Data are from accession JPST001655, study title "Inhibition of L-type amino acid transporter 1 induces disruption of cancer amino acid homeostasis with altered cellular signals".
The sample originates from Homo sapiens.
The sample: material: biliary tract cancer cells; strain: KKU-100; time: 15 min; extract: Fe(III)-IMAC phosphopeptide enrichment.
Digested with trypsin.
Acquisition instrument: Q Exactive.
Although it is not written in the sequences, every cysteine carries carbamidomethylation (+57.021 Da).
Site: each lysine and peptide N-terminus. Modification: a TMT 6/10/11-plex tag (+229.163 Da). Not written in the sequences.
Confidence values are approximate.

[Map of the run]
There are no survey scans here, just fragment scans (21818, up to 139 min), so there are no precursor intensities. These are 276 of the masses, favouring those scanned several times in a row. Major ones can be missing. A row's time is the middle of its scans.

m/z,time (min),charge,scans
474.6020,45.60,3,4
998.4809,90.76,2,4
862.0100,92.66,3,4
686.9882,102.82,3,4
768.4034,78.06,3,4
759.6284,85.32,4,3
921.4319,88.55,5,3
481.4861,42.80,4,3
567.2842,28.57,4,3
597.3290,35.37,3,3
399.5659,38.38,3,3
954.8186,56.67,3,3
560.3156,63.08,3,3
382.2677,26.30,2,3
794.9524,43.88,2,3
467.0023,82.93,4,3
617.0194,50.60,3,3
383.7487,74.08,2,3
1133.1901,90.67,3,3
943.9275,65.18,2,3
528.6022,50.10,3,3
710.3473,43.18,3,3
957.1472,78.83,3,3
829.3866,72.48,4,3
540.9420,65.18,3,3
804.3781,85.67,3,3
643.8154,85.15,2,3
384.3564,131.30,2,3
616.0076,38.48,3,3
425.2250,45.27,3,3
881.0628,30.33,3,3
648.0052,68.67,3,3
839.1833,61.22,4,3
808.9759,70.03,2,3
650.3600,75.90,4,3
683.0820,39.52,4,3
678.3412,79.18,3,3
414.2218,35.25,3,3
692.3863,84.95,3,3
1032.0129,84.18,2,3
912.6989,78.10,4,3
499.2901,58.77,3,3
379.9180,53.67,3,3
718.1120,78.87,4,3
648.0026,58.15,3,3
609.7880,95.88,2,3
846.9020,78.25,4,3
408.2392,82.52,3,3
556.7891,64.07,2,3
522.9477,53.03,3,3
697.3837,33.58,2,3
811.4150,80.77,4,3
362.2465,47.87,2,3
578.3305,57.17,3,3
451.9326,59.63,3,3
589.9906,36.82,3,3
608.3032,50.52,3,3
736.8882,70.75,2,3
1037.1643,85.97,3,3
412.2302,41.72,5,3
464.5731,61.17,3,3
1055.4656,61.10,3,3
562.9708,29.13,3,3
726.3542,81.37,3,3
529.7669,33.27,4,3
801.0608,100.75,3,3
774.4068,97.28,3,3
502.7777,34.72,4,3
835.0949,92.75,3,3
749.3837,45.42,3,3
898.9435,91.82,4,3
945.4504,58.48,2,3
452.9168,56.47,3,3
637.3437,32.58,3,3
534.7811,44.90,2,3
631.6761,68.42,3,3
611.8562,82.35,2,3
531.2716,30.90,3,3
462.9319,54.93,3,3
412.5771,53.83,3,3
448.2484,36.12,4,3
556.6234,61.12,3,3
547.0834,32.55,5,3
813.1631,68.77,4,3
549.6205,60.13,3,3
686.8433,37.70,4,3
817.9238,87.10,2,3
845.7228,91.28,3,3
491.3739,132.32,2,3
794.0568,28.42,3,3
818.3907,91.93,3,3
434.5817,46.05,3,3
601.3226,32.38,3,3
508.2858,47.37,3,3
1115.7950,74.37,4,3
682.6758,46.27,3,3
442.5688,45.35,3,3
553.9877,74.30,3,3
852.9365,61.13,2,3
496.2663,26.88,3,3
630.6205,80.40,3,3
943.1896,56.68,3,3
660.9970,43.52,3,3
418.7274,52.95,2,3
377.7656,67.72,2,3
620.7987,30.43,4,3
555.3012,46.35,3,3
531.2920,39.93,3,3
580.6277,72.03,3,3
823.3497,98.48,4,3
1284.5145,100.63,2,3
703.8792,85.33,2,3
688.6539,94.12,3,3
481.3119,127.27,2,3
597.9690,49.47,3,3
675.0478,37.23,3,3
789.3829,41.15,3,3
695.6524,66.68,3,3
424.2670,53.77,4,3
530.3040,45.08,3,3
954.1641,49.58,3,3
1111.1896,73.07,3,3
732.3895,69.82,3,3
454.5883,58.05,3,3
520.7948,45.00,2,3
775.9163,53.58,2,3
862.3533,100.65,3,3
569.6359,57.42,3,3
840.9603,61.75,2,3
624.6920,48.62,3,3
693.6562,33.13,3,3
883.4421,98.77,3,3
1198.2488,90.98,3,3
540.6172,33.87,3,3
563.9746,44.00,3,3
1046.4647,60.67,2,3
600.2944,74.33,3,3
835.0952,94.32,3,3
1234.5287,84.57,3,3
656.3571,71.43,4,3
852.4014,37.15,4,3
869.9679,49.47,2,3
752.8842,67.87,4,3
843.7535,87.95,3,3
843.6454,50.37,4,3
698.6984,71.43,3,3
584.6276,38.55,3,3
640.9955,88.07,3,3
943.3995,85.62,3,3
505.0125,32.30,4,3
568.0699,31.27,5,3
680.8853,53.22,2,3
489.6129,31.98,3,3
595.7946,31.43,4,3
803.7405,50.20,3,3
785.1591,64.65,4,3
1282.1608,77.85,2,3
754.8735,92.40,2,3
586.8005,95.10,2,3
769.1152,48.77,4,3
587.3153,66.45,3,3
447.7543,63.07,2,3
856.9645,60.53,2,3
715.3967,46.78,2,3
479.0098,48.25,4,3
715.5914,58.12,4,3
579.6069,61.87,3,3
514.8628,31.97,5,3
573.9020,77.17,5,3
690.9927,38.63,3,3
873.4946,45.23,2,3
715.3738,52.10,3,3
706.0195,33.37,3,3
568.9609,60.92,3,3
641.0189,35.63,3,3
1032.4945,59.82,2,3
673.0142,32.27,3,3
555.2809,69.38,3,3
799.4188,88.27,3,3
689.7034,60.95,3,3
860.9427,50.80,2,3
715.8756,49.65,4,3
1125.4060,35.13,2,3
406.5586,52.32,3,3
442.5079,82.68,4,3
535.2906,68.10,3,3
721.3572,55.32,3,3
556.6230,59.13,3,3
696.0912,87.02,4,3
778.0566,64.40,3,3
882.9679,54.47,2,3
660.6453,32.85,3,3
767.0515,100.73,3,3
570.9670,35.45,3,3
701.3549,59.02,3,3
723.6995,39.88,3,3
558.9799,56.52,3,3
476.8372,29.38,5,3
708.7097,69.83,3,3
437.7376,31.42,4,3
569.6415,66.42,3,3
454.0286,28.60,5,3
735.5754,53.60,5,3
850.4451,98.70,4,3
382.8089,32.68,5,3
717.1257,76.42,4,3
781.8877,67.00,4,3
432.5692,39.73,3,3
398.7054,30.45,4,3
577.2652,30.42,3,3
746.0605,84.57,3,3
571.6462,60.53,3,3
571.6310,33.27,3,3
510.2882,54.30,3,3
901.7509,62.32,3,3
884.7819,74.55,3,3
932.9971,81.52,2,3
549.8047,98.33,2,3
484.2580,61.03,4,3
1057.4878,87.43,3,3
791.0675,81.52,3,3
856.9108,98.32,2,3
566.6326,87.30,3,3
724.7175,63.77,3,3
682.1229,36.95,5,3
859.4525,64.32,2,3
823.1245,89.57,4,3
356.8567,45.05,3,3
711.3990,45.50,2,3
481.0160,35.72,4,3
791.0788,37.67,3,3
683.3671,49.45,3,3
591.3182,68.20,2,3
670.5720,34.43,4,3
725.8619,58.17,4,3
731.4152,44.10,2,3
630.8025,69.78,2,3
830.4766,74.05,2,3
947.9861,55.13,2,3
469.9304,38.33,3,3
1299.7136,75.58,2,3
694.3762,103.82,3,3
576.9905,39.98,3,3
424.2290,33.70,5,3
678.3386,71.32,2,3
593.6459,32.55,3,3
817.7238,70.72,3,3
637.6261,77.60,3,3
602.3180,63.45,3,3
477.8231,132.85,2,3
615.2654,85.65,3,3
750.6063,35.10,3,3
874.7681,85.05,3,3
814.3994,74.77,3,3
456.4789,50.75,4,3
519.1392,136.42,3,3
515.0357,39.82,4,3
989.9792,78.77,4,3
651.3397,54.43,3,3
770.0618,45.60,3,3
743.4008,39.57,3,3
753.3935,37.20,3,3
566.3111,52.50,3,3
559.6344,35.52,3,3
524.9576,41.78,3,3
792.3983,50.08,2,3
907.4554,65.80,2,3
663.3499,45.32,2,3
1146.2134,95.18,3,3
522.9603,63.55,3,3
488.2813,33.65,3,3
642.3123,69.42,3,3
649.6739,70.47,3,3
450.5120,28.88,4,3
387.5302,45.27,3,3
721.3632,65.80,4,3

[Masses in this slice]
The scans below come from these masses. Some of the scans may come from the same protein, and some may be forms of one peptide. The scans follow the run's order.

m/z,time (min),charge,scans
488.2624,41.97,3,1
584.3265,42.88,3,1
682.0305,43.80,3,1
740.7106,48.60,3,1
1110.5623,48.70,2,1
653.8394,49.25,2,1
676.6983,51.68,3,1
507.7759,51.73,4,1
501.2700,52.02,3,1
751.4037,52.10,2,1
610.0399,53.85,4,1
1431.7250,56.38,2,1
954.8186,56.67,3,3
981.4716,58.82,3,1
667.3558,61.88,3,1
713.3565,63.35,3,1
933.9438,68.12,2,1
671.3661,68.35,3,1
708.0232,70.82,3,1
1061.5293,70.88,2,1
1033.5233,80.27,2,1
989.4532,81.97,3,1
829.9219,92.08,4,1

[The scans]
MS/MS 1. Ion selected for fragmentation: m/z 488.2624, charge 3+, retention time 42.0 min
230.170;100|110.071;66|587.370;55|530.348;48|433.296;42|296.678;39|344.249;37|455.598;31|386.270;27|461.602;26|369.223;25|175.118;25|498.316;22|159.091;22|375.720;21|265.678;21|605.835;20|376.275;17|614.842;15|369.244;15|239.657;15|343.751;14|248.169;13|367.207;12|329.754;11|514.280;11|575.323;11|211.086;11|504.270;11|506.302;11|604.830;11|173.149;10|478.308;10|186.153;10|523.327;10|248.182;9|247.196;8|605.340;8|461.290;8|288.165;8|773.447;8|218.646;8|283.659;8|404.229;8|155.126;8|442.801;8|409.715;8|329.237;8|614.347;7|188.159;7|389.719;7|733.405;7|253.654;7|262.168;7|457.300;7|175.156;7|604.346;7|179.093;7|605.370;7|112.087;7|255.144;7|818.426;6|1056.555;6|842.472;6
Top candidate: RHS(+79.97)WGPGK
P(correct): 99%
Lower-ranked matches: none found
Labelled peaks: y1 at 376.275 | y2 at 433.296 | y3 at 530.348 | y3²⁺ at 265.678 | y4 at 587.370 | y5 at 773.447 | b1 at 386.270 | b2 at 523.327 | b2²⁺ at 262.168 | y6-H3PO4 at 842.472 | b2-NH3 at 506.302 | b2-NH3²⁺ at 253.654 | b3-H3PO4²⁺ at 296.678 | b4-H3PO4²⁺ at 389.719 | p-H3PO4³⁺ at 455.598 | immonium H at 110.071 | immonium R-NH3 at 112.087 | immonium W at 159.091 | cleaved tag at 230.170

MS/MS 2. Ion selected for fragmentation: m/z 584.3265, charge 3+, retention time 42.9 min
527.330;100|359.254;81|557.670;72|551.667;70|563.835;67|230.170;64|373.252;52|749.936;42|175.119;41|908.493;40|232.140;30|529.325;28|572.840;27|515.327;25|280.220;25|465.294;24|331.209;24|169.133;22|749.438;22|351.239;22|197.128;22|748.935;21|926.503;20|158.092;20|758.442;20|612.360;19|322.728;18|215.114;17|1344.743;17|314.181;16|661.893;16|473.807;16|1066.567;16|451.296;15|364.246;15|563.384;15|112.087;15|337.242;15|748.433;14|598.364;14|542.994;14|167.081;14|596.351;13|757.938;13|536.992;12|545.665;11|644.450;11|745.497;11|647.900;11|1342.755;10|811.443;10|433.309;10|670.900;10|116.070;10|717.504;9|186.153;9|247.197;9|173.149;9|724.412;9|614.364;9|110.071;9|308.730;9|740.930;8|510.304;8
Top candidate: KGTPSQS(+79.97)PVVGR
P(correct): 99%
Lower-ranked matches: none found
Labelled peaks: y1 at 175.119 | y2 at 232.140 | y3 at 331.209 | y5 at 527.330 | b2 at 644.450 | b2²⁺ at 322.728 | b3 at 745.497 | b3²⁺ at 373.252 | b5²⁺ at 465.294 | b6²⁺ at 529.325 | y1-NH3 at 158.092 | y2-NH3 at 215.114 | y3-NH3 at 314.181 | y5-NH3 at 510.304 | y6-H3PO4 at 596.351 | y7-H3PO4 at 724.412 | y8-H3PO4 at 811.443 | y9-H3PO4 at 908.493 | y11-H3PO4 at 1066.567 | b3-H2O²⁺ at 364.246 | b7-H3PO4²⁺ at 563.835 | b8-H3PO4²⁺ at 612.360 | b9-H3PO4²⁺ at 661.893 | a3 at 717.504 | p-H3PO4³⁺ at 551.667 | internal PV-CO at 169.133 | internal PV at 197.128 | immonium R-NH3 at 112.087 | cleaved tag at 230.170

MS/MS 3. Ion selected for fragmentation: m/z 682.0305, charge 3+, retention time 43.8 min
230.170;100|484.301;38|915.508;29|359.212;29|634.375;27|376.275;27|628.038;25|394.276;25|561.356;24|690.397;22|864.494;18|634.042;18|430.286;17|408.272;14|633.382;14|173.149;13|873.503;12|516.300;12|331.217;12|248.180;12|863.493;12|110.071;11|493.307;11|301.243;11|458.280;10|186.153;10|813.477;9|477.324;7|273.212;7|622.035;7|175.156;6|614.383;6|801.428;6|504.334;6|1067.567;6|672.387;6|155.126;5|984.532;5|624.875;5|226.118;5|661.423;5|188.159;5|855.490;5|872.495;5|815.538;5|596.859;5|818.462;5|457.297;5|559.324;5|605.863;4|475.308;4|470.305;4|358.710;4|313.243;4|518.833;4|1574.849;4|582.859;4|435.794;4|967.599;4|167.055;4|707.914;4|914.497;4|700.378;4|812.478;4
Top candidate: EVKM(+15.99)S(+79.97)PQEGQK
P(correct): 99%
Lower-ranked matches: none found
Labelled peaks: y1 at 376.275 | y2 at 504.334 | y3 at 561.356 | y4 at 690.397 | y5 at 818.462 | y6 at 915.508 | b1 at 359.212 | b2 at 458.280 | b3 at 815.538 | b3²⁺ at 408.272 | y4-H2O at 672.387 | y5-NH3 at 801.428 | y7-H3PO4 at 984.532 | b5-H3PO4²⁺ at 516.300 | a1 at 331.217 | a2 at 430.286 | cleaved tag at 230.170

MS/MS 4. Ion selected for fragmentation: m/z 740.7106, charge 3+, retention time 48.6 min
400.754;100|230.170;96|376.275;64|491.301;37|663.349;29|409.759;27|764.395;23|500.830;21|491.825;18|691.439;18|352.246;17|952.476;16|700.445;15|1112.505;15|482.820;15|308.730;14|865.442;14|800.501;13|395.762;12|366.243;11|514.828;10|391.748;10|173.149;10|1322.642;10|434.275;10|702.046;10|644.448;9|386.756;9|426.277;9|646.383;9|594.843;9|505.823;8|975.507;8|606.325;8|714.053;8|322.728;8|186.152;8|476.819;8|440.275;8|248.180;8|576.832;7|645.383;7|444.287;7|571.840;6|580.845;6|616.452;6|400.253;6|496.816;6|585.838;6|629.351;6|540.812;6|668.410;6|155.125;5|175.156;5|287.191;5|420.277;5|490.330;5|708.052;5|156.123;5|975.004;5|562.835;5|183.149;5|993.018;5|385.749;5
Top candidate: GKSS(+79.97)PICSTTGDDK
P(correct): 98%
Lower-ranked matches: none found
Labelled peaks: y1 at 376.275 | y2 at 491.301 | y3 at 606.325 | y4 at 663.349 | y5 at 764.395 | y6 at 865.442 | y7 at 952.476 | y8 at 1112.505 | y10 at 1322.642 | b1 at 287.191 | b2 at 644.448 | b2²⁺ at 322.728 | b3²⁺ at 366.243 | b4-H3PO4 at 800.501 | b4-H3PO4²⁺ at 400.754 | b6-H3PO4²⁺ at 505.823 | b7-H3PO4²⁺ at 585.838 | b8-H3PO4²⁺ at 629.351 | a2 at 616.452 | p-H3PO4³⁺ at 708.052 | cleaved tag at 230.170

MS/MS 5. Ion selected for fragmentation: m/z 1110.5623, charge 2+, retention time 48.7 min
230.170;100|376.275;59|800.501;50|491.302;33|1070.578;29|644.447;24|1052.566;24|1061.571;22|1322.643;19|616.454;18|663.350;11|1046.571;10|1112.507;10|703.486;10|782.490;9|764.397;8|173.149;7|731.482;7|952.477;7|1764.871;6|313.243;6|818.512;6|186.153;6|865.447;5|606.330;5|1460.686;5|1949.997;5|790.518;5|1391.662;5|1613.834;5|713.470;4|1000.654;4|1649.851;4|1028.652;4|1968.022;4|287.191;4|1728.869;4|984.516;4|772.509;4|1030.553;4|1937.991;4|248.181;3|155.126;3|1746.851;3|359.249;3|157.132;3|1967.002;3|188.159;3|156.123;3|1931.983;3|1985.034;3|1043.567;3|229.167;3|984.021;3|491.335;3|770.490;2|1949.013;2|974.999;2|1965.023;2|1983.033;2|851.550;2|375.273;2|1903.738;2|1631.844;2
Same neutral mass as scan 4, in a different charge state and at about the same time. Recurring here: that scan's y2, y3, y4, y5, y6, y7, y8 and y10.
Top candidate: GKSS(+79.97)PICSTTGDDK
P(correct): 99%
Lower-ranked matches: none found
Labelled peaks: y1 at 376.275 | y2 at 491.302 | y3 at 606.330 | y4 at 663.350 | y5 at 764.397 | y6 at 865.447 | y7 at 952.477 | y8 at 1112.507 | y10 at 1322.643 | b1 at 287.191 | b2 at 644.447 | b3 at 731.482 | y1-NH3 at 359.249 | y11-H3PO4 at 1391.662 | b3-H2O at 713.470 | b4-H3PO4 at 800.501 | b12-H3PO4 at 1631.844 | a2 at 616.454 | a3 at 703.486 | p-H3PO4²⁺ at 1061.571 | cleaved tag at 230.170

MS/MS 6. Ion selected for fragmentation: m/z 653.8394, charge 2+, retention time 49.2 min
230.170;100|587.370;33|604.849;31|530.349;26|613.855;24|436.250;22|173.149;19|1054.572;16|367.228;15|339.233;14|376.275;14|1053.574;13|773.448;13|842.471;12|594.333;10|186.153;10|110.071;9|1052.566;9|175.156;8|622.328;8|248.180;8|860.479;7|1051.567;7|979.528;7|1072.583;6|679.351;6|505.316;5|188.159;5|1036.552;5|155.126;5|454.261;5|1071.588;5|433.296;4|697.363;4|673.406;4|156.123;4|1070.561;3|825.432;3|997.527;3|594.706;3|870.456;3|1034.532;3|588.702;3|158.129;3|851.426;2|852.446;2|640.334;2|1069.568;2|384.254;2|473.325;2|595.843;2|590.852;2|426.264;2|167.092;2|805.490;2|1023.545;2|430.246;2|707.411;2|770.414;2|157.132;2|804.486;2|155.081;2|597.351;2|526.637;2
Against scan 1, the neutral mass is about 156.10 Da lighter. The peaks in common include that scan's y1, y2, y3, y4 and y5. Shifted by that mass: scan 1's b2 to 367.228 (b1 here).
Top candidate: HS(+79.97)WGPGK
P(correct): 99%
Lower-ranked matches: none found
Labelled peaks: y1 at 376.275 | y2 at 433.296 | y3 at 530.349 | y4 at 587.370 | y5 at 773.448 | b1 at 367.228 | y6-H3PO4 at 842.471 | b2-H3PO4 at 436.250 | b3-H3PO4 at 622.328 | b4-H3PO4 at 679.351 | a1 at 339.233 | p-H3PO4²⁺ at 604.849 | immonium H at 110.071 | cleaved tag at 230.170

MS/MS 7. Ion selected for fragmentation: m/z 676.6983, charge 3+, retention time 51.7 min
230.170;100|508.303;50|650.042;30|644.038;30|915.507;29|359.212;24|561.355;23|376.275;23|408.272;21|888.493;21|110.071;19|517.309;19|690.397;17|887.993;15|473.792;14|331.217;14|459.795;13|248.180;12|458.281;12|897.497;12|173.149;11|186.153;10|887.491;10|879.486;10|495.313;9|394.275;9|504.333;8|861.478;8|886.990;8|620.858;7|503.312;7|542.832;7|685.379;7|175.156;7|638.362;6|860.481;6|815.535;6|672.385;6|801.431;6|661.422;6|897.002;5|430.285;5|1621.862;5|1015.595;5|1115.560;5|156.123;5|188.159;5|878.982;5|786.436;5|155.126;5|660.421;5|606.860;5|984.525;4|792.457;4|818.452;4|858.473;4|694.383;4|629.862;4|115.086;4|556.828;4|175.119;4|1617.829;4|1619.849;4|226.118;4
Against scan 3, the neutral mass is about 16.00 Da lighter. Recurring here: that scan's b3, b3²⁺, y1, y2, y3, y4, y5 and y6.
Top candidate: EVKMS(+79.97)PQEGQK
P(correct): 99%
Lower-ranked matches: none found
Labelled peaks: y1 at 376.275 | y2 at 504.333 | y3 at 561.355 | y4 at 690.397 | y5 at 818.452 | y6 at 915.507 | b1 at 359.212 | b2 at 458.281 | b3 at 815.535 | b3²⁺ at 408.272 | b4²⁺ at 473.792 | y4-H2O at 672.385 | y5-NH3 at 801.431 | y6-H2O at 897.497 | y7-H3PO4 at 984.525 | y8-H3PO4 at 1115.560 | b5-H3PO4 at 1015.595 | b5-H3PO4²⁺ at 508.303 | b6-H3PO4²⁺ at 556.828 | b7-H3PO4²⁺ at 620.858 | b8-H3PO4²⁺ at 685.379 | a1 at 331.217 | a2 at 430.285 | p-H3PO4³⁺ at 644.038 | internal PQ at 226.118 | cleaved tag at 230.170

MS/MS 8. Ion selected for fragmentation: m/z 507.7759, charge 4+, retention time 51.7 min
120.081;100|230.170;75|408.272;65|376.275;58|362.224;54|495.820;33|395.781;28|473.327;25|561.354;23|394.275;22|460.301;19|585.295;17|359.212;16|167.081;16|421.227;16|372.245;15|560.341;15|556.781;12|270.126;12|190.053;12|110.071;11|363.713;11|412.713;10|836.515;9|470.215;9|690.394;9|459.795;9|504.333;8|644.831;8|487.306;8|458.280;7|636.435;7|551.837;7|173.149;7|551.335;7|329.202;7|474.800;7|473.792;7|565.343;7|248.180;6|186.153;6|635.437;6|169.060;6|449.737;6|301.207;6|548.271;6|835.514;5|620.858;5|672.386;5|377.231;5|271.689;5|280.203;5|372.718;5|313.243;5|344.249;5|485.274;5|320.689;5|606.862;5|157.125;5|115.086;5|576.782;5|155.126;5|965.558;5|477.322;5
Same neutral mass as scan 7, in a different charge state and at about the same time. The peaks in common include scan 7's b1, b2, b3²⁺, b4²⁺, y1, y2, y3 and y4.
Top candidate: EVKMS(+79.97)PQEGQK
P(correct): 99%
Lower-ranked matches: none found
Labelled peaks: y1 at 376.275 | y2 at 504.333 | y3 at 561.354 | y4 at 690.394 | b1 at 359.212 | b2 at 458.280 | b3²⁺ at 408.272 | b4²⁺ at 473.792 | y2-NH3 at 487.306 | y4-H2O at 672.386 | b7-H3PO4²⁺ at 620.858 | cleaved tag at 230.170

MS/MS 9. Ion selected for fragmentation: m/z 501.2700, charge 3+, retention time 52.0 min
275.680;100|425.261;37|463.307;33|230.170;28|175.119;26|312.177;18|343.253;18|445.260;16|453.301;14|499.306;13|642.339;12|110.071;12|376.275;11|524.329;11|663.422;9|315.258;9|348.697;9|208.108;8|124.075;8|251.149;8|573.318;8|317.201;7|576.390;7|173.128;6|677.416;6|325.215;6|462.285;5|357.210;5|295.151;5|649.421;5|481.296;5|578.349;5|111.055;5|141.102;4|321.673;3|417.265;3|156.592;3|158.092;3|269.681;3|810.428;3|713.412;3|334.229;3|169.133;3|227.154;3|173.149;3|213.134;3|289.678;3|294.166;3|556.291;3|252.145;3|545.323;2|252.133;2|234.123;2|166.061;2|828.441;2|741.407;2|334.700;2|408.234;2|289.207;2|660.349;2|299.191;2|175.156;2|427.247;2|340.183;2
Top candidate: SQQS(+79.97)VSLSK
P(correct): 95%
Lower-ranked matches: none found
Labelled peaks: y1 at 376.275 | y2 at 463.307 | y3 at 576.390 | y4 at 663.422 | b1 at 317.201 | b2 at 445.260 | b3 at 573.318 | b2-H2O at 427.247 | b3-NH3 at 556.291 | b4-H3PO4 at 642.339 | b5-H3PO4 at 741.407 | b6-H3PO4 at 828.441 | a1 at 289.207 | a2 at 417.265 | a3 at 545.323 | cleaved tag at 230.170

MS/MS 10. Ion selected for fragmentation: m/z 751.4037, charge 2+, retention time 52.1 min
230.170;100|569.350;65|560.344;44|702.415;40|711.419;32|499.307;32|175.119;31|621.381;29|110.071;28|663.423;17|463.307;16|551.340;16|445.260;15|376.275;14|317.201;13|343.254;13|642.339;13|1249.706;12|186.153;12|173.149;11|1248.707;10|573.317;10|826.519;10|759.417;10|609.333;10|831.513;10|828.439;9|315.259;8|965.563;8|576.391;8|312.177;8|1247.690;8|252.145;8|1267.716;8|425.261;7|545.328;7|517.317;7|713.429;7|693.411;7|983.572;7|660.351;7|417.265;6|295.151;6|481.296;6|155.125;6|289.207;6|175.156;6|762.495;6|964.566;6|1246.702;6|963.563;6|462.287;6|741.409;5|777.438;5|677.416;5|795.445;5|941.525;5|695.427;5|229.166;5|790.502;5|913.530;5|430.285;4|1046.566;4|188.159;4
Same neutral mass as scan 9, in a different charge state and at about the same time. Shared peaks include scan 9's b1, b2, b3, y1, y2, y3 and y4.
Top candidate: SQQS(+79.97)VSLSK
P(correct): 85%
Lower-ranked matches: SQQSVS(+79.97)LSK, probability 15%
Labelled peaks, assuming the first: y1 at 376.275 | y2 at 463.307 | y3 at 576.391 | y4 at 663.423 | y5 at 762.495 | b1 at 317.201 | b2 at 445.260 | b3 at 573.317 | y6-H3PO4 at 831.513 | b4-H3PO4 at 642.339 | b5-H3PO4 at 741.409 | b6-H3PO4 at 828.439 | b7-H3PO4 at 941.525 | a1 at 289.207 | a2 at 417.265 | a3 at 545.328 | p-H3PO4²⁺ at 702.415 | cleaved tag at 230.170

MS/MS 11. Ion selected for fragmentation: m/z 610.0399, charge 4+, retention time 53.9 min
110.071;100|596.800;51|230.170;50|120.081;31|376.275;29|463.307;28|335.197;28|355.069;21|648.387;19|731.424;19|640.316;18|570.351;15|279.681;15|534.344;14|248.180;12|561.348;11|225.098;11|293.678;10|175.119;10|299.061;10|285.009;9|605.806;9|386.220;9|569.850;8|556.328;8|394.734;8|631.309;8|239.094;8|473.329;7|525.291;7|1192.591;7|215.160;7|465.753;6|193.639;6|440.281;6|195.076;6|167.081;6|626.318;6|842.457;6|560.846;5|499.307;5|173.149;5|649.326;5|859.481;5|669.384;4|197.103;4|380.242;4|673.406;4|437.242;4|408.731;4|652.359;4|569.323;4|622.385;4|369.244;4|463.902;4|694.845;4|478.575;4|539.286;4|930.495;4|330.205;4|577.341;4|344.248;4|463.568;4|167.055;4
Top candidate: RAET(+79.97)FGGFDSHQM(+15.99)NASK
P(correct): 99%
Lower-ranked matches: none found
Labelled peaks: y1 at 376.275 | y2 at 463.307 | y3 at 534.344 | y4 at 648.387 | b1²⁺ at 193.639 | b3²⁺ at 293.678 | y5-CH4SO at 731.424 | y6-CH4SO at 859.481 | b2-NH3 at 440.281 | b3-NH3 at 569.323 | b4-H3PO4 at 669.384 | b4-H3PO4²⁺ at 335.197 | b5-H3PO4²⁺ at 408.731 | b6-H3PO4²⁺ at 437.242 | b7-H3PO4 at 930.495 | b7-H3PO4²⁺ at 465.753 | b8-H3PO4²⁺ at 539.286 | b9-H3PO4 at 1192.591 | b9-H3PO4²⁺ at 596.800 | b10-H3PO4²⁺ at 640.316 | internal SH-CO at 197.103 | internal SH at 225.098 | immonium H at 110.071 | immonium F at 120.081 | cleaved tag at 230.170

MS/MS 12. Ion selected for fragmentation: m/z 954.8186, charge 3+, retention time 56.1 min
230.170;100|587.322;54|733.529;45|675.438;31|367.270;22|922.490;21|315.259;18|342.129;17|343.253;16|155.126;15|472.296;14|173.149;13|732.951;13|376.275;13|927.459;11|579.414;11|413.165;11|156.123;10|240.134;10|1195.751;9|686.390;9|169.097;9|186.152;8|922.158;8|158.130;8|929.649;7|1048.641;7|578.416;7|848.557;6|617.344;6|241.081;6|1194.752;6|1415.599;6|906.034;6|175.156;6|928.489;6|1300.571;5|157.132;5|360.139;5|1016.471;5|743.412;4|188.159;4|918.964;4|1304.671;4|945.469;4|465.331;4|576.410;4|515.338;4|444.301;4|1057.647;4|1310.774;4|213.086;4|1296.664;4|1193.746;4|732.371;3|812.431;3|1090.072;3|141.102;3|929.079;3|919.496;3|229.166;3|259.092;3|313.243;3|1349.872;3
Top candidate: IEDVGS(+79.97)DEEDDSGKDKK
P(correct): 99%
Lower-ranked matches: none found
Labelled peaks: y1 at 376.275 | y2 at 733.529 | y2²⁺ at 367.270 | y3 at 848.557 | y6 at 1349.872 | y6²⁺ at 675.438 | y7²⁺ at 732.951 | b1 at 343.253 | b2 at 472.296 | b3 at 587.322 | b4 at 686.390 | b5 at 743.412 | b6-H3PO4 at 812.431 | b7-H3PO4 at 927.459 | b10-H3PO4 at 1300.571 | b11-H3PO4 at 1415.599 | b15-H3PO4²⁺ at 1016.471 | a1 at 315.259 | a2 at 444.301 | p-H3PO4³⁺ at 922.158 | internal EE-H2O at 241.081 | internal EE at 259.092 | internal DSGK at 617.344 | cleaved tag at 230.170 | p-H3PO4³⁺ isotope at 922.490

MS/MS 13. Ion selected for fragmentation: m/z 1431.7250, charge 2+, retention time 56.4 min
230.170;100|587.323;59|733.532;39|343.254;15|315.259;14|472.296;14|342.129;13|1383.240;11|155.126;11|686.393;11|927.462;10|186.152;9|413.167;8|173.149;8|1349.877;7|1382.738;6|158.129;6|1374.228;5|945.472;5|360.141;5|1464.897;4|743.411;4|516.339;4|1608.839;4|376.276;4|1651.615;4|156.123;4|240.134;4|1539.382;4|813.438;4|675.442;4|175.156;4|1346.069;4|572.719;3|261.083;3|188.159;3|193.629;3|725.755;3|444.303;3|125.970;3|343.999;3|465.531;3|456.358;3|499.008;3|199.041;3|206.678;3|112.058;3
The same neutral mass as scan 12, at another charge and at about the same time. The peaks in common include scan 12's b1, b2, b3, b4, b5, y1, y2 and y6.
Top candidate: IEDVGS(+79.97)DEEDDSGKDKK
P(correct): 99%
Lower-ranked matches: none found
Labelled peaks: y1 at 376.276 | y2 at 733.532 | y6 at 1349.877 | y7 at 1464.897 | b1 at 343.254 | b2 at 472.296 | b3 at 587.323 | b4 at 686.393 | b5 at 743.411 | b7-H3PO4 at 927.462 | a1 at 315.259 | a2 at 444.303 | p-H3PO4²⁺ at 1382.738 | cleaved tag at 230.170 | p-H3PO4²⁺ isotope at 1383.240

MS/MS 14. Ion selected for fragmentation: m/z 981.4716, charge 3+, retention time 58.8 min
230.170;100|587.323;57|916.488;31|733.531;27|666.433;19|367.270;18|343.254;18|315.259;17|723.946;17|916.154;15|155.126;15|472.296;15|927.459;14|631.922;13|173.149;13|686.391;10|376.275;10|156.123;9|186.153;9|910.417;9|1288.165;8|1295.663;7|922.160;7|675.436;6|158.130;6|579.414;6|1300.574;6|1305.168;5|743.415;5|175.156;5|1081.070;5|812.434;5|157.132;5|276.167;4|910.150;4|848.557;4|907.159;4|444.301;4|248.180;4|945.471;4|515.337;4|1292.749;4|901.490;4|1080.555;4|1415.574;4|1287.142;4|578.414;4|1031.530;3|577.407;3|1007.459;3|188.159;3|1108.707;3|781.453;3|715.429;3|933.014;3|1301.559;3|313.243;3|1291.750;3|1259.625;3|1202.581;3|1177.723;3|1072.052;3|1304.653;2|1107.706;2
Against scan 13, this peptide measures about 79.96 Da heavier. Shared peaks include scan 13's b1, b2, b3, b4, b5, y1 and y2.
Top candidate: IEDVGS(+79.97)DEEDDS(+79.97)GKDKK
P(correct): 99%
Lower-ranked matches: none found
Labelled peaks: y1 at 376.275 | y2 at 733.531 | y2²⁺ at 367.270 | y3 at 848.557 | y5²⁺ at 631.922 | y16²⁺ at 1300.574 | b1 at 343.254 | b2 at 472.296 | b3 at 587.323 | b4 at 686.391 | b5 at 743.415 | b6 at 910.417 | y6-H3PO4²⁺ at 666.433 | y7-H3PO4²⁺ at 723.946 | y8-H3PO4²⁺ at 781.453 | b6-H3PO4 at 812.434 | b7-H3PO4 at 927.459 | a1 at 315.259 | a2 at 444.301 | cleaved tag at 230.170

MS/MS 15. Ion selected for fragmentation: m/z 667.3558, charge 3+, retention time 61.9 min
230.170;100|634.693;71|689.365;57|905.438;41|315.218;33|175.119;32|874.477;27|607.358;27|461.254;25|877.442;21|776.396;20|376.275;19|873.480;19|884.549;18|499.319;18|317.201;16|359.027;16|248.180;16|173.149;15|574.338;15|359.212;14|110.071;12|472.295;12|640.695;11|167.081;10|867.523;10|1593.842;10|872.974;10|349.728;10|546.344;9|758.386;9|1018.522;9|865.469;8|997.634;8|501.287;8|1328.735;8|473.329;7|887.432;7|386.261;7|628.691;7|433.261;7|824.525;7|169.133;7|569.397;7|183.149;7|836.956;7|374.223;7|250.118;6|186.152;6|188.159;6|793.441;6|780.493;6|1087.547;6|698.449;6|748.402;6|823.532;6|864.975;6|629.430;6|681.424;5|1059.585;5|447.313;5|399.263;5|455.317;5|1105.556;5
Top candidate: SGSLDSELSVS(+79.97)PKR
P(correct): 99%
Lower-ranked matches: none found
Labelled peaks: y1 at 175.119 | y3 at 629.430 | y3²⁺ at 315.218 | b1 at 317.201 | b2 at 374.223 | b3 at 461.254 | b4 at 574.338 | b5 at 689.365 | b6 at 776.396 | b7 at 905.438 | b8 at 1018.522 | b9 at 1105.556 | y4-H3PO4 at 698.449 | y4-H3PO4²⁺ at 349.728 | y5-H3PO4²⁺ at 399.263 | y6-H3PO4 at 884.549 | y7-H3PO4 at 997.634 | y7-H3PO4²⁺ at 499.319 | y9-H3PO4²⁺ at 607.358 | y10-H3PO4 at 1328.735 | y13-H3PO4²⁺ at 793.441 | b6-H2O at 758.386 | b7-H2O at 887.432 | b9-H2O at 1087.547 | a3 at 433.261 | a4 at 546.344 | a6 at 748.402 | a7 at 877.442 | p-H3PO4³⁺ at 634.693 | internal PK at 455.317 | cleaved tag at 230.170

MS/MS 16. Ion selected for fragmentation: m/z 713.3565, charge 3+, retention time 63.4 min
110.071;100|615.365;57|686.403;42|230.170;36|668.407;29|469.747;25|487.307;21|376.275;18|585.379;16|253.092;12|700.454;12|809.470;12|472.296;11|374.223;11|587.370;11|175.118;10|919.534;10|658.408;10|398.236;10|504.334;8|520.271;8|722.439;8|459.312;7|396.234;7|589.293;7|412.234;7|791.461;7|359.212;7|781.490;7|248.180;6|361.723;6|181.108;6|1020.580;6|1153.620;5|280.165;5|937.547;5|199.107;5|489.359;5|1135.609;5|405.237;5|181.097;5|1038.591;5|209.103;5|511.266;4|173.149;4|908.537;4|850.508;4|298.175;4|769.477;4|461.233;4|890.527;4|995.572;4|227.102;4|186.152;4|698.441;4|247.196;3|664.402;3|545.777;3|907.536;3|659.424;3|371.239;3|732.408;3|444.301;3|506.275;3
Top candidate: GSLQAHDTSS(+79.97)LPTVIM(+15.99)R
P(correct): 30%
Lower-ranked matches: GSLQAHDTS(+79.97)SLPTVIM(+15.99)R, probability 30%; GSLQAHDT(+79.97)SSLPTVIM(+15.99)R, probability 25%; GSLQAHDTSSLPT(+79.97)VIM(+15.99)R, probability 10%
Labelled peaks, assuming the first: y1 at 175.118 | y6 at 732.408 | b2 at 374.223 | b3 at 487.307 | b4 at 615.365 | b5 at 686.403 | b6²⁺ at 412.234 | b7²⁺ at 469.747 | b8²⁺ at 520.271 | y3-CH4SO at 371.239 | y6-CH4SO at 668.407 | y7-CH4SO at 781.490 | b7-NH3²⁺ at 461.233 | b8-H2O²⁺ at 511.266 | a3 at 459.312 | a4 at 587.370 | a5 at 658.408 | internal PT-H2O at 181.097 | internal AH-CO at 181.108 | internal PT at 199.107 | internal AH at 209.103 | internal HD at 253.092 | internal PTV-H2O at 280.165 | internal PTV at 298.175 | immonium H at 110.071 | cleaved tag at 230.170

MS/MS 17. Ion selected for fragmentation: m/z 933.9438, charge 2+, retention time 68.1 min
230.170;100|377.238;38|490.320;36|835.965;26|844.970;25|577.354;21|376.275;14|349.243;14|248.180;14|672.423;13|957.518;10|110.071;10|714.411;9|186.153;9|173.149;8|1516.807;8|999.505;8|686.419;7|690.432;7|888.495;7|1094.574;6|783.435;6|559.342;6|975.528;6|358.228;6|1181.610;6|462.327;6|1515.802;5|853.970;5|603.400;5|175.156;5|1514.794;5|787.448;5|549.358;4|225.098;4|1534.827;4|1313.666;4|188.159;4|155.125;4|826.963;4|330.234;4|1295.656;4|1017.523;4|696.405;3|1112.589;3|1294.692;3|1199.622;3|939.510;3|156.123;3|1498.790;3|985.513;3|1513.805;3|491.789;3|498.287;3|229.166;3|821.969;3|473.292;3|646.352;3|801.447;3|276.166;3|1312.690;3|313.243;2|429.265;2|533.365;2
Top candidate: FLSHS(+79.97)TDS(+79.97)LNK
P(correct): 55%
Lower-ranked matches: FLS(+79.97)HSTDS(+79.97)LNK, probability 35%; FLSHST(+79.97)DS(+79.97)LNK, probability 5%
Labelled peaks, assuming the first: y1 at 376.275 | y3 at 603.400 | b1 at 377.238 | b2 at 490.320 | b3 at 577.354 | b4 at 714.411 | y2-NH3 at 473.292 | y4-H3PO4 at 672.423 | y5-H3PO4 at 787.448 | y6-H3PO4 at 888.495 | b3-H2O at 559.342 | b4-H2O at 696.405 | b5-H3PO4 at 783.435 | b7-H3PO4 at 999.505 | a1 at 349.243 | a2 at 462.327 | a3 at 549.358 | a4 at 686.419 | immonium H at 110.071 | cleaved tag at 230.170

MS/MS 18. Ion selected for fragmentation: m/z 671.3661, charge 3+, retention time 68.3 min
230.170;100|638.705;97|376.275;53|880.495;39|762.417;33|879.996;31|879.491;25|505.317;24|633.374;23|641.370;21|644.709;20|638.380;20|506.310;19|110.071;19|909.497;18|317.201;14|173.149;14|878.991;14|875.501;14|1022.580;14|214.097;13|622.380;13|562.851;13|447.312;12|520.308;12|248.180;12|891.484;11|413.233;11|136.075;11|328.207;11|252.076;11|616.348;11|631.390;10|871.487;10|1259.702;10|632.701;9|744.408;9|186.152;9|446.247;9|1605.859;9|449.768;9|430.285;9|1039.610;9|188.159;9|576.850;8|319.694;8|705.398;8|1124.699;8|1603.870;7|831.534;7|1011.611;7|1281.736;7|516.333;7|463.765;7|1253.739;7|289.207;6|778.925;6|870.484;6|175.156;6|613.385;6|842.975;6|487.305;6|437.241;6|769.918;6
Top candidate: SLS(+79.97)RPSSLIEQEK
P(correct): 95%
Lower-ranked matches: none found
Labelled peaks: y1 at 376.275 | y2 at 505.317 | y3 at 633.374 | y4 at 762.417 | y5 at 875.501 | y9 at 1259.702 | b1 at 317.201 | b2 at 430.285 | y2-H2O at 487.305 | y3-NH3 at 616.348 | y4-H2O at 744.408 | b4-H3PO4²⁺ at 328.207 | b7-H3PO4²⁺ at 463.765 | b8-H3PO4 at 1039.610 | b8-H3PO4²⁺ at 520.308 | b9-H3PO4²⁺ at 576.850 | b10-H3PO4 at 1281.736 | b10-H3PO4²⁺ at 641.370 | b11-H3PO4²⁺ at 705.398 | b12-H3PO4²⁺ at 769.918 | a1 at 289.207 | p-H3PO4³⁺ at 638.705 | cleaved tag at 230.170

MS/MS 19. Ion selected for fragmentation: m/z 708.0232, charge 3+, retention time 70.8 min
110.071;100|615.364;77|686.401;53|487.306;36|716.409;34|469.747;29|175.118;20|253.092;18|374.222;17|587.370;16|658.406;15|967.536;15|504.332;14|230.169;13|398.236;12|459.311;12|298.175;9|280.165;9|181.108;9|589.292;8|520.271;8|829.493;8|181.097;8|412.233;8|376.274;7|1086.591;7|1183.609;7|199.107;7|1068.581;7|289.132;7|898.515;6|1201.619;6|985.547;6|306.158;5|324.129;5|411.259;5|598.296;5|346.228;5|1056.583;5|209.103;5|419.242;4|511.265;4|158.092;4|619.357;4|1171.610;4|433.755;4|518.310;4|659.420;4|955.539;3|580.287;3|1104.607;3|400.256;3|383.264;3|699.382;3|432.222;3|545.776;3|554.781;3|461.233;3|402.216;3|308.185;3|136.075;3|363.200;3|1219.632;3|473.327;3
Top candidate: GSLQAHDTSS(+79.97)LPTVIMR
P(correct): 45%
Lower-ranked matches: GSLQAHDTS(+79.97)SLPTVIMR, probability 40%; GSLQAHDT(+79.97)SSLPTVIMR, probability 10%
Labelled peaks, assuming the first: y1 at 175.118 | y2 at 306.158 | y3 at 419.242 | y4 at 518.310 | y5 at 619.357 | y6 at 716.409 | y7 at 829.493 | b2 at 374.222 | b3 at 487.306 | b4 at 615.364 | b5 at 686.401 | b6²⁺ at 412.233 | b7²⁺ at 469.747 | b8²⁺ at 520.271 | y1-NH3 at 158.092 | y2-NH3 at 289.132 | y3-NH3 at 402.216 | y6-NH3 at 699.382 | y8-H3PO4 at 898.515 | y9-H3PO4 at 985.547 | y10-H3PO4 at 1086.591 | y11-H3PO4 at 1201.619 | b7-NH3²⁺ at 461.233 | b8-H2O²⁺ at 511.265 | b9-H2O²⁺ at 554.781 | b10-H3PO4²⁺ at 598.296 | a2 at 346.228 | a3 at 459.311 | a4 at 587.370 | a5 at 658.406 | internal PT-H2O at 181.097 | internal AH-CO at 181.108 | internal PT at 199.107 | internal AH at 209.103 | internal HD at 253.092 | internal PTV-H2O at 280.165 | internal PTV at 298.175 | internal AHD at 324.129 | internal LPTV at 411.259 | immonium H at 110.071 | cleaved tag at 230.169

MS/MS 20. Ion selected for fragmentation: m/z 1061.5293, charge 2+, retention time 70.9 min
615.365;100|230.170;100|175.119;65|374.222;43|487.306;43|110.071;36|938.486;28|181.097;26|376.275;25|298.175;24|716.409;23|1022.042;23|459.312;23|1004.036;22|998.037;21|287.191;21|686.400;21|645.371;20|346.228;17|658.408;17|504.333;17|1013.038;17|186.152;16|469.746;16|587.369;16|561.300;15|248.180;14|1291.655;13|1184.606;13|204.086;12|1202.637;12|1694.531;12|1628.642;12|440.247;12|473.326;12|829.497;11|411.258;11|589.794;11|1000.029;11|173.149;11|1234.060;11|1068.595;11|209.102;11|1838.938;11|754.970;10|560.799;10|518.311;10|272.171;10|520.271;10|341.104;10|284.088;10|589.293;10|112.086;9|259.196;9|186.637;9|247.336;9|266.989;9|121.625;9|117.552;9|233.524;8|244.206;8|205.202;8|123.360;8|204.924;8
Top candidate: GSLQAHDTSS(+79.97)LPTVIMR
P(correct): 50%
Lower-ranked matches: GSLQAHDTS(+79.97)SLPTVIMR, probability 40%; GSLQAHDT(+79.97)SSLPTVIMR, probability 10%
Labelled peaks, assuming the first: y1 at 175.119 | y4 at 518.311 | y6 at 716.409 | y7 at 829.497 | b1 at 287.191 | b2 at 374.222 | b3 at 487.306 | b4 at 615.365 | b5 at 686.400 | b7 at 938.486 | b8²⁺ at 520.271 | a1 at 259.196 | a2 at 346.228 | a3 at 459.312 | a4 at 587.369 | a5 at 658.408 | internal PTV at 298.175 | internal LPTV at 411.258 | immonium H at 110.071 | immonium R-NH3 at 112.086 | cleaved tag at 230.170

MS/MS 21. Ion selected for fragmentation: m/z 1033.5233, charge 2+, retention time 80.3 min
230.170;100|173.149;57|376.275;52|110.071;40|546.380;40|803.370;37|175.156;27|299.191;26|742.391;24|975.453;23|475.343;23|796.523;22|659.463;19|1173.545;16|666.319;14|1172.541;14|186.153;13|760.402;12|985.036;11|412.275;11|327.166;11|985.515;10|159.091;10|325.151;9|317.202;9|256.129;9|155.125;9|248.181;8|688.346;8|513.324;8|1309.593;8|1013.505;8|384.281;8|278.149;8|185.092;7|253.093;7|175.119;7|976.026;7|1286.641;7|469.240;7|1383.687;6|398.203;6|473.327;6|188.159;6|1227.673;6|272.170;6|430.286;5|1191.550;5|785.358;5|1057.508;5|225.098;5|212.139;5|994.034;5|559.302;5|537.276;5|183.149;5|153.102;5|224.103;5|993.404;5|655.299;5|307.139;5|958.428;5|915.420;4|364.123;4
Top candidate: SLT(+79.97)NDWEDHLAVK
P(correct): 90%
Lower-ranked matches: S(+79.97)LTNDWEDHLAVK, probability 10%
Labelled peaks, assuming the first: y1 at 376.275 | y2 at 475.343 | y3 at 546.380 | y4 at 659.463 | y5 at 796.523 | b1 at 317.202 | b2 at 430.286 | b2-H2O at 412.275 | b3-H3PO4 at 513.324 | b5-H3PO4 at 742.391 | b7-H3PO4 at 1057.508 | b8-H3PO4 at 1172.541 | b9-H3PO4 at 1309.593 | b9-H3PO4²⁺ at 655.299 | immonium H at 110.071 | immonium W at 159.091 | cleaved tag at 230.170 | b8-H3PO4 isotope at 1173.545

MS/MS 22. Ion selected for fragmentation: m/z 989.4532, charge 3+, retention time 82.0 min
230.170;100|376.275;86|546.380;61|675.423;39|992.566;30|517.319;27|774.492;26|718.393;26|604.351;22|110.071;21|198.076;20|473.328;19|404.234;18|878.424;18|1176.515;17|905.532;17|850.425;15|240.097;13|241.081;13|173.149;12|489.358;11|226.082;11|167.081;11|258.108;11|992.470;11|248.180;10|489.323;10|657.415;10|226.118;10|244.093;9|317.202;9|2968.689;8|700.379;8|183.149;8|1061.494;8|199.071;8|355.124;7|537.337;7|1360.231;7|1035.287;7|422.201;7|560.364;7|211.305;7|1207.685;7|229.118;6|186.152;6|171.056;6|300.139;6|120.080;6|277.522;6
Top candidate: SSLSNCNS(+79.97)DSEQENISMVEGLK
P(correct): 85%
Lower-ranked matches: SSLSNCNSDS(+79.97)EQENISMVEGLK, probability 15%
Labelled peaks, assuming the first: y1 at 376.275 | y2 at 489.358 | y3 at 546.380 | y4 at 675.423 | y5 at 774.492 | y6 at 905.532 | y7 at 992.566 | b1 at 317.202 | b2 at 404.234 | b3 at 517.319 | b4 at 604.351 | b5 at 718.393 | b6 at 878.424 | b7 at 992.470 | y4-H2O at 657.415 | b5-H2O at 700.379 | b8-H3PO4 at 1061.494 | b9-H3PO4 at 1176.515 | a3 at 489.323 | a6 at 850.425 | internal EN-H2O at 226.082 | internal VE at 229.118 | internal EQ-H2O at 240.097 | internal EN at 244.093 | internal EQ at 258.108 | cleaved tag at 230.170

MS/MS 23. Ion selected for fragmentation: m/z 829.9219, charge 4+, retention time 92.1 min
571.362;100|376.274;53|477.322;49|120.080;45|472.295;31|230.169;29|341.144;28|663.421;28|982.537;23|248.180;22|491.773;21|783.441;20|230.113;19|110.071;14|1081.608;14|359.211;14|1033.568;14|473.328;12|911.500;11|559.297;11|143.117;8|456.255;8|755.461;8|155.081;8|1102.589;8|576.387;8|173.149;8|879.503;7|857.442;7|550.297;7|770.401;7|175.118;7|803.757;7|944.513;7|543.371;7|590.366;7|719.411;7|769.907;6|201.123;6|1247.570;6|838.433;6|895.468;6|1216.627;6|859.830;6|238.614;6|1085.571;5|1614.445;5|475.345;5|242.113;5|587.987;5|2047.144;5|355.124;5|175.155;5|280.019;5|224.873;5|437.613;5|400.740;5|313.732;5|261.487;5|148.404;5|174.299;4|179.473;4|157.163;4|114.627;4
Top candidate: ELVPDQAVISDSTFSLANS(+79.97)PGSESVTK
P(correct): 90%
Lower-ranked matches: none found
Labelled peaks: y1 at 376.274 | y2 at 477.322 | y3 at 576.387 | y4 at 663.421 | y8 at 1033.568 | b1 at 359.211 | b2 at 472.295 | b3 at 571.362 | b5 at 783.441 | b6 at 911.500 | b7 at 982.537 | b8 at 1081.608 | y9-H3PO4 at 1102.589 | y10-H3PO4 at 1216.627 | a3 at 543.371 | internal PG at 155.081 | internal IS at 201.123 | internal PGS at 242.113 | internal PDQ at 341.144 | immonium F at 120.080 | cleaved tag at 230.169

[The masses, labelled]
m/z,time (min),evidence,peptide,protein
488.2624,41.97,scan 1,RHS(+79.97)WGPGK,AKAP13
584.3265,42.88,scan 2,KGTPSQS(+79.97)PVVGR,AGFG1
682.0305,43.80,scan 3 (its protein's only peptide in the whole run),EVKM(+15.99)S(+79.97)PQEGQK,TRIM22 (rests on one peptide)
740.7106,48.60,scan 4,GKSS(+79.97)PICSTTGDDK,AKAP13
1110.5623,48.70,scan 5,GKSS(+79.97)PICSTTGDDK,AKAP13
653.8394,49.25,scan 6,HS(+79.97)WGPGK,AKAP13
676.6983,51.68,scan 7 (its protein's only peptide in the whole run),EVKMS(+79.97)PQEGQK,TRIM22 (rests on one peptide)
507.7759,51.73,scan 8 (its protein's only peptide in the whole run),EVKMS(+79.97)PQEGQK,TRIM22 (rests on one peptide)
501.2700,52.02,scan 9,SQQS(+79.97)VSLSK,AKAP13
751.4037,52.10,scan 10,SQQS(+79.97)VSLSK (site uncertain),AKAP13
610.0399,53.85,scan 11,RAET(+79.97)FGGFDSHQM(+15.99)NASK,AKAP13
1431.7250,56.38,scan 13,IEDVGS(+79.97)DEEDDSGKDKK,HSP90AB1 (or a close relative)
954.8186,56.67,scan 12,IEDVGS(+79.97)DEEDDSGKDKK,HSP90AB1 (or a close relative)
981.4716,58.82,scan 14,IEDVGS(+79.97)DEEDDS(+79.97)GKDKK,HSP90AB1 (or a close relative)
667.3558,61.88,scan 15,SGSLDSELSVS(+79.97)PKR,AKAP13
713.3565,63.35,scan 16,GSLQAHDTSS(+79.97)LPTVIM(+15.99)R (site uncertain),AKAP13
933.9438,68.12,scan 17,FLSHS(+79.97)TDS(+79.97)LNK (site uncertain),AKAP13
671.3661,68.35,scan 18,SLS(+79.97)RPSSLIEQEK,AKAP13
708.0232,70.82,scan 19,GSLQAHDTSS(+79.97)LPTVIMR (site uncertain),AKAP13
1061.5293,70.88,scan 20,GSLQAHDTSS(+79.97)LPTVIMR (site uncertain),AKAP13
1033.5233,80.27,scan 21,SLT(+79.97)NDWEDHLAVK (site uncertain),HSP90AB1 (or a close relative)
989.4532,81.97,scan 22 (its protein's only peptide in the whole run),SSLSNCNS(+79.97)DSEQENISMVEGLK (site uncertain),SHCBP1 (rests on one peptide)
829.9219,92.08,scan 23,ELVPDQAVISDSTFSLANS(+79.97)PGSESVTK,AKAP13

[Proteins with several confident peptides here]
- Scans 1, 4, 5, 6, 9, 10, 11, 15, 16, 17, 18, 19, 20 and 23: 10 peptides of A-kinase anchor protein 13 (AKAP13, Q12802). These scans cover residues 647-660, 772-798, 1563-1570, 1848-1864, 1895-1903, 1925-1935, 2464-2480, 2561-2573 and 2718-2731 of its 2813 residues.
- Scans 12, 13, 14 and 21: 2 peptides of Heat shock protein HSP 90-beta (HSP90AB1, P08238). These scans cover residues 250-266 and 307-319 of its 724 residues. Each could also come from a close relative.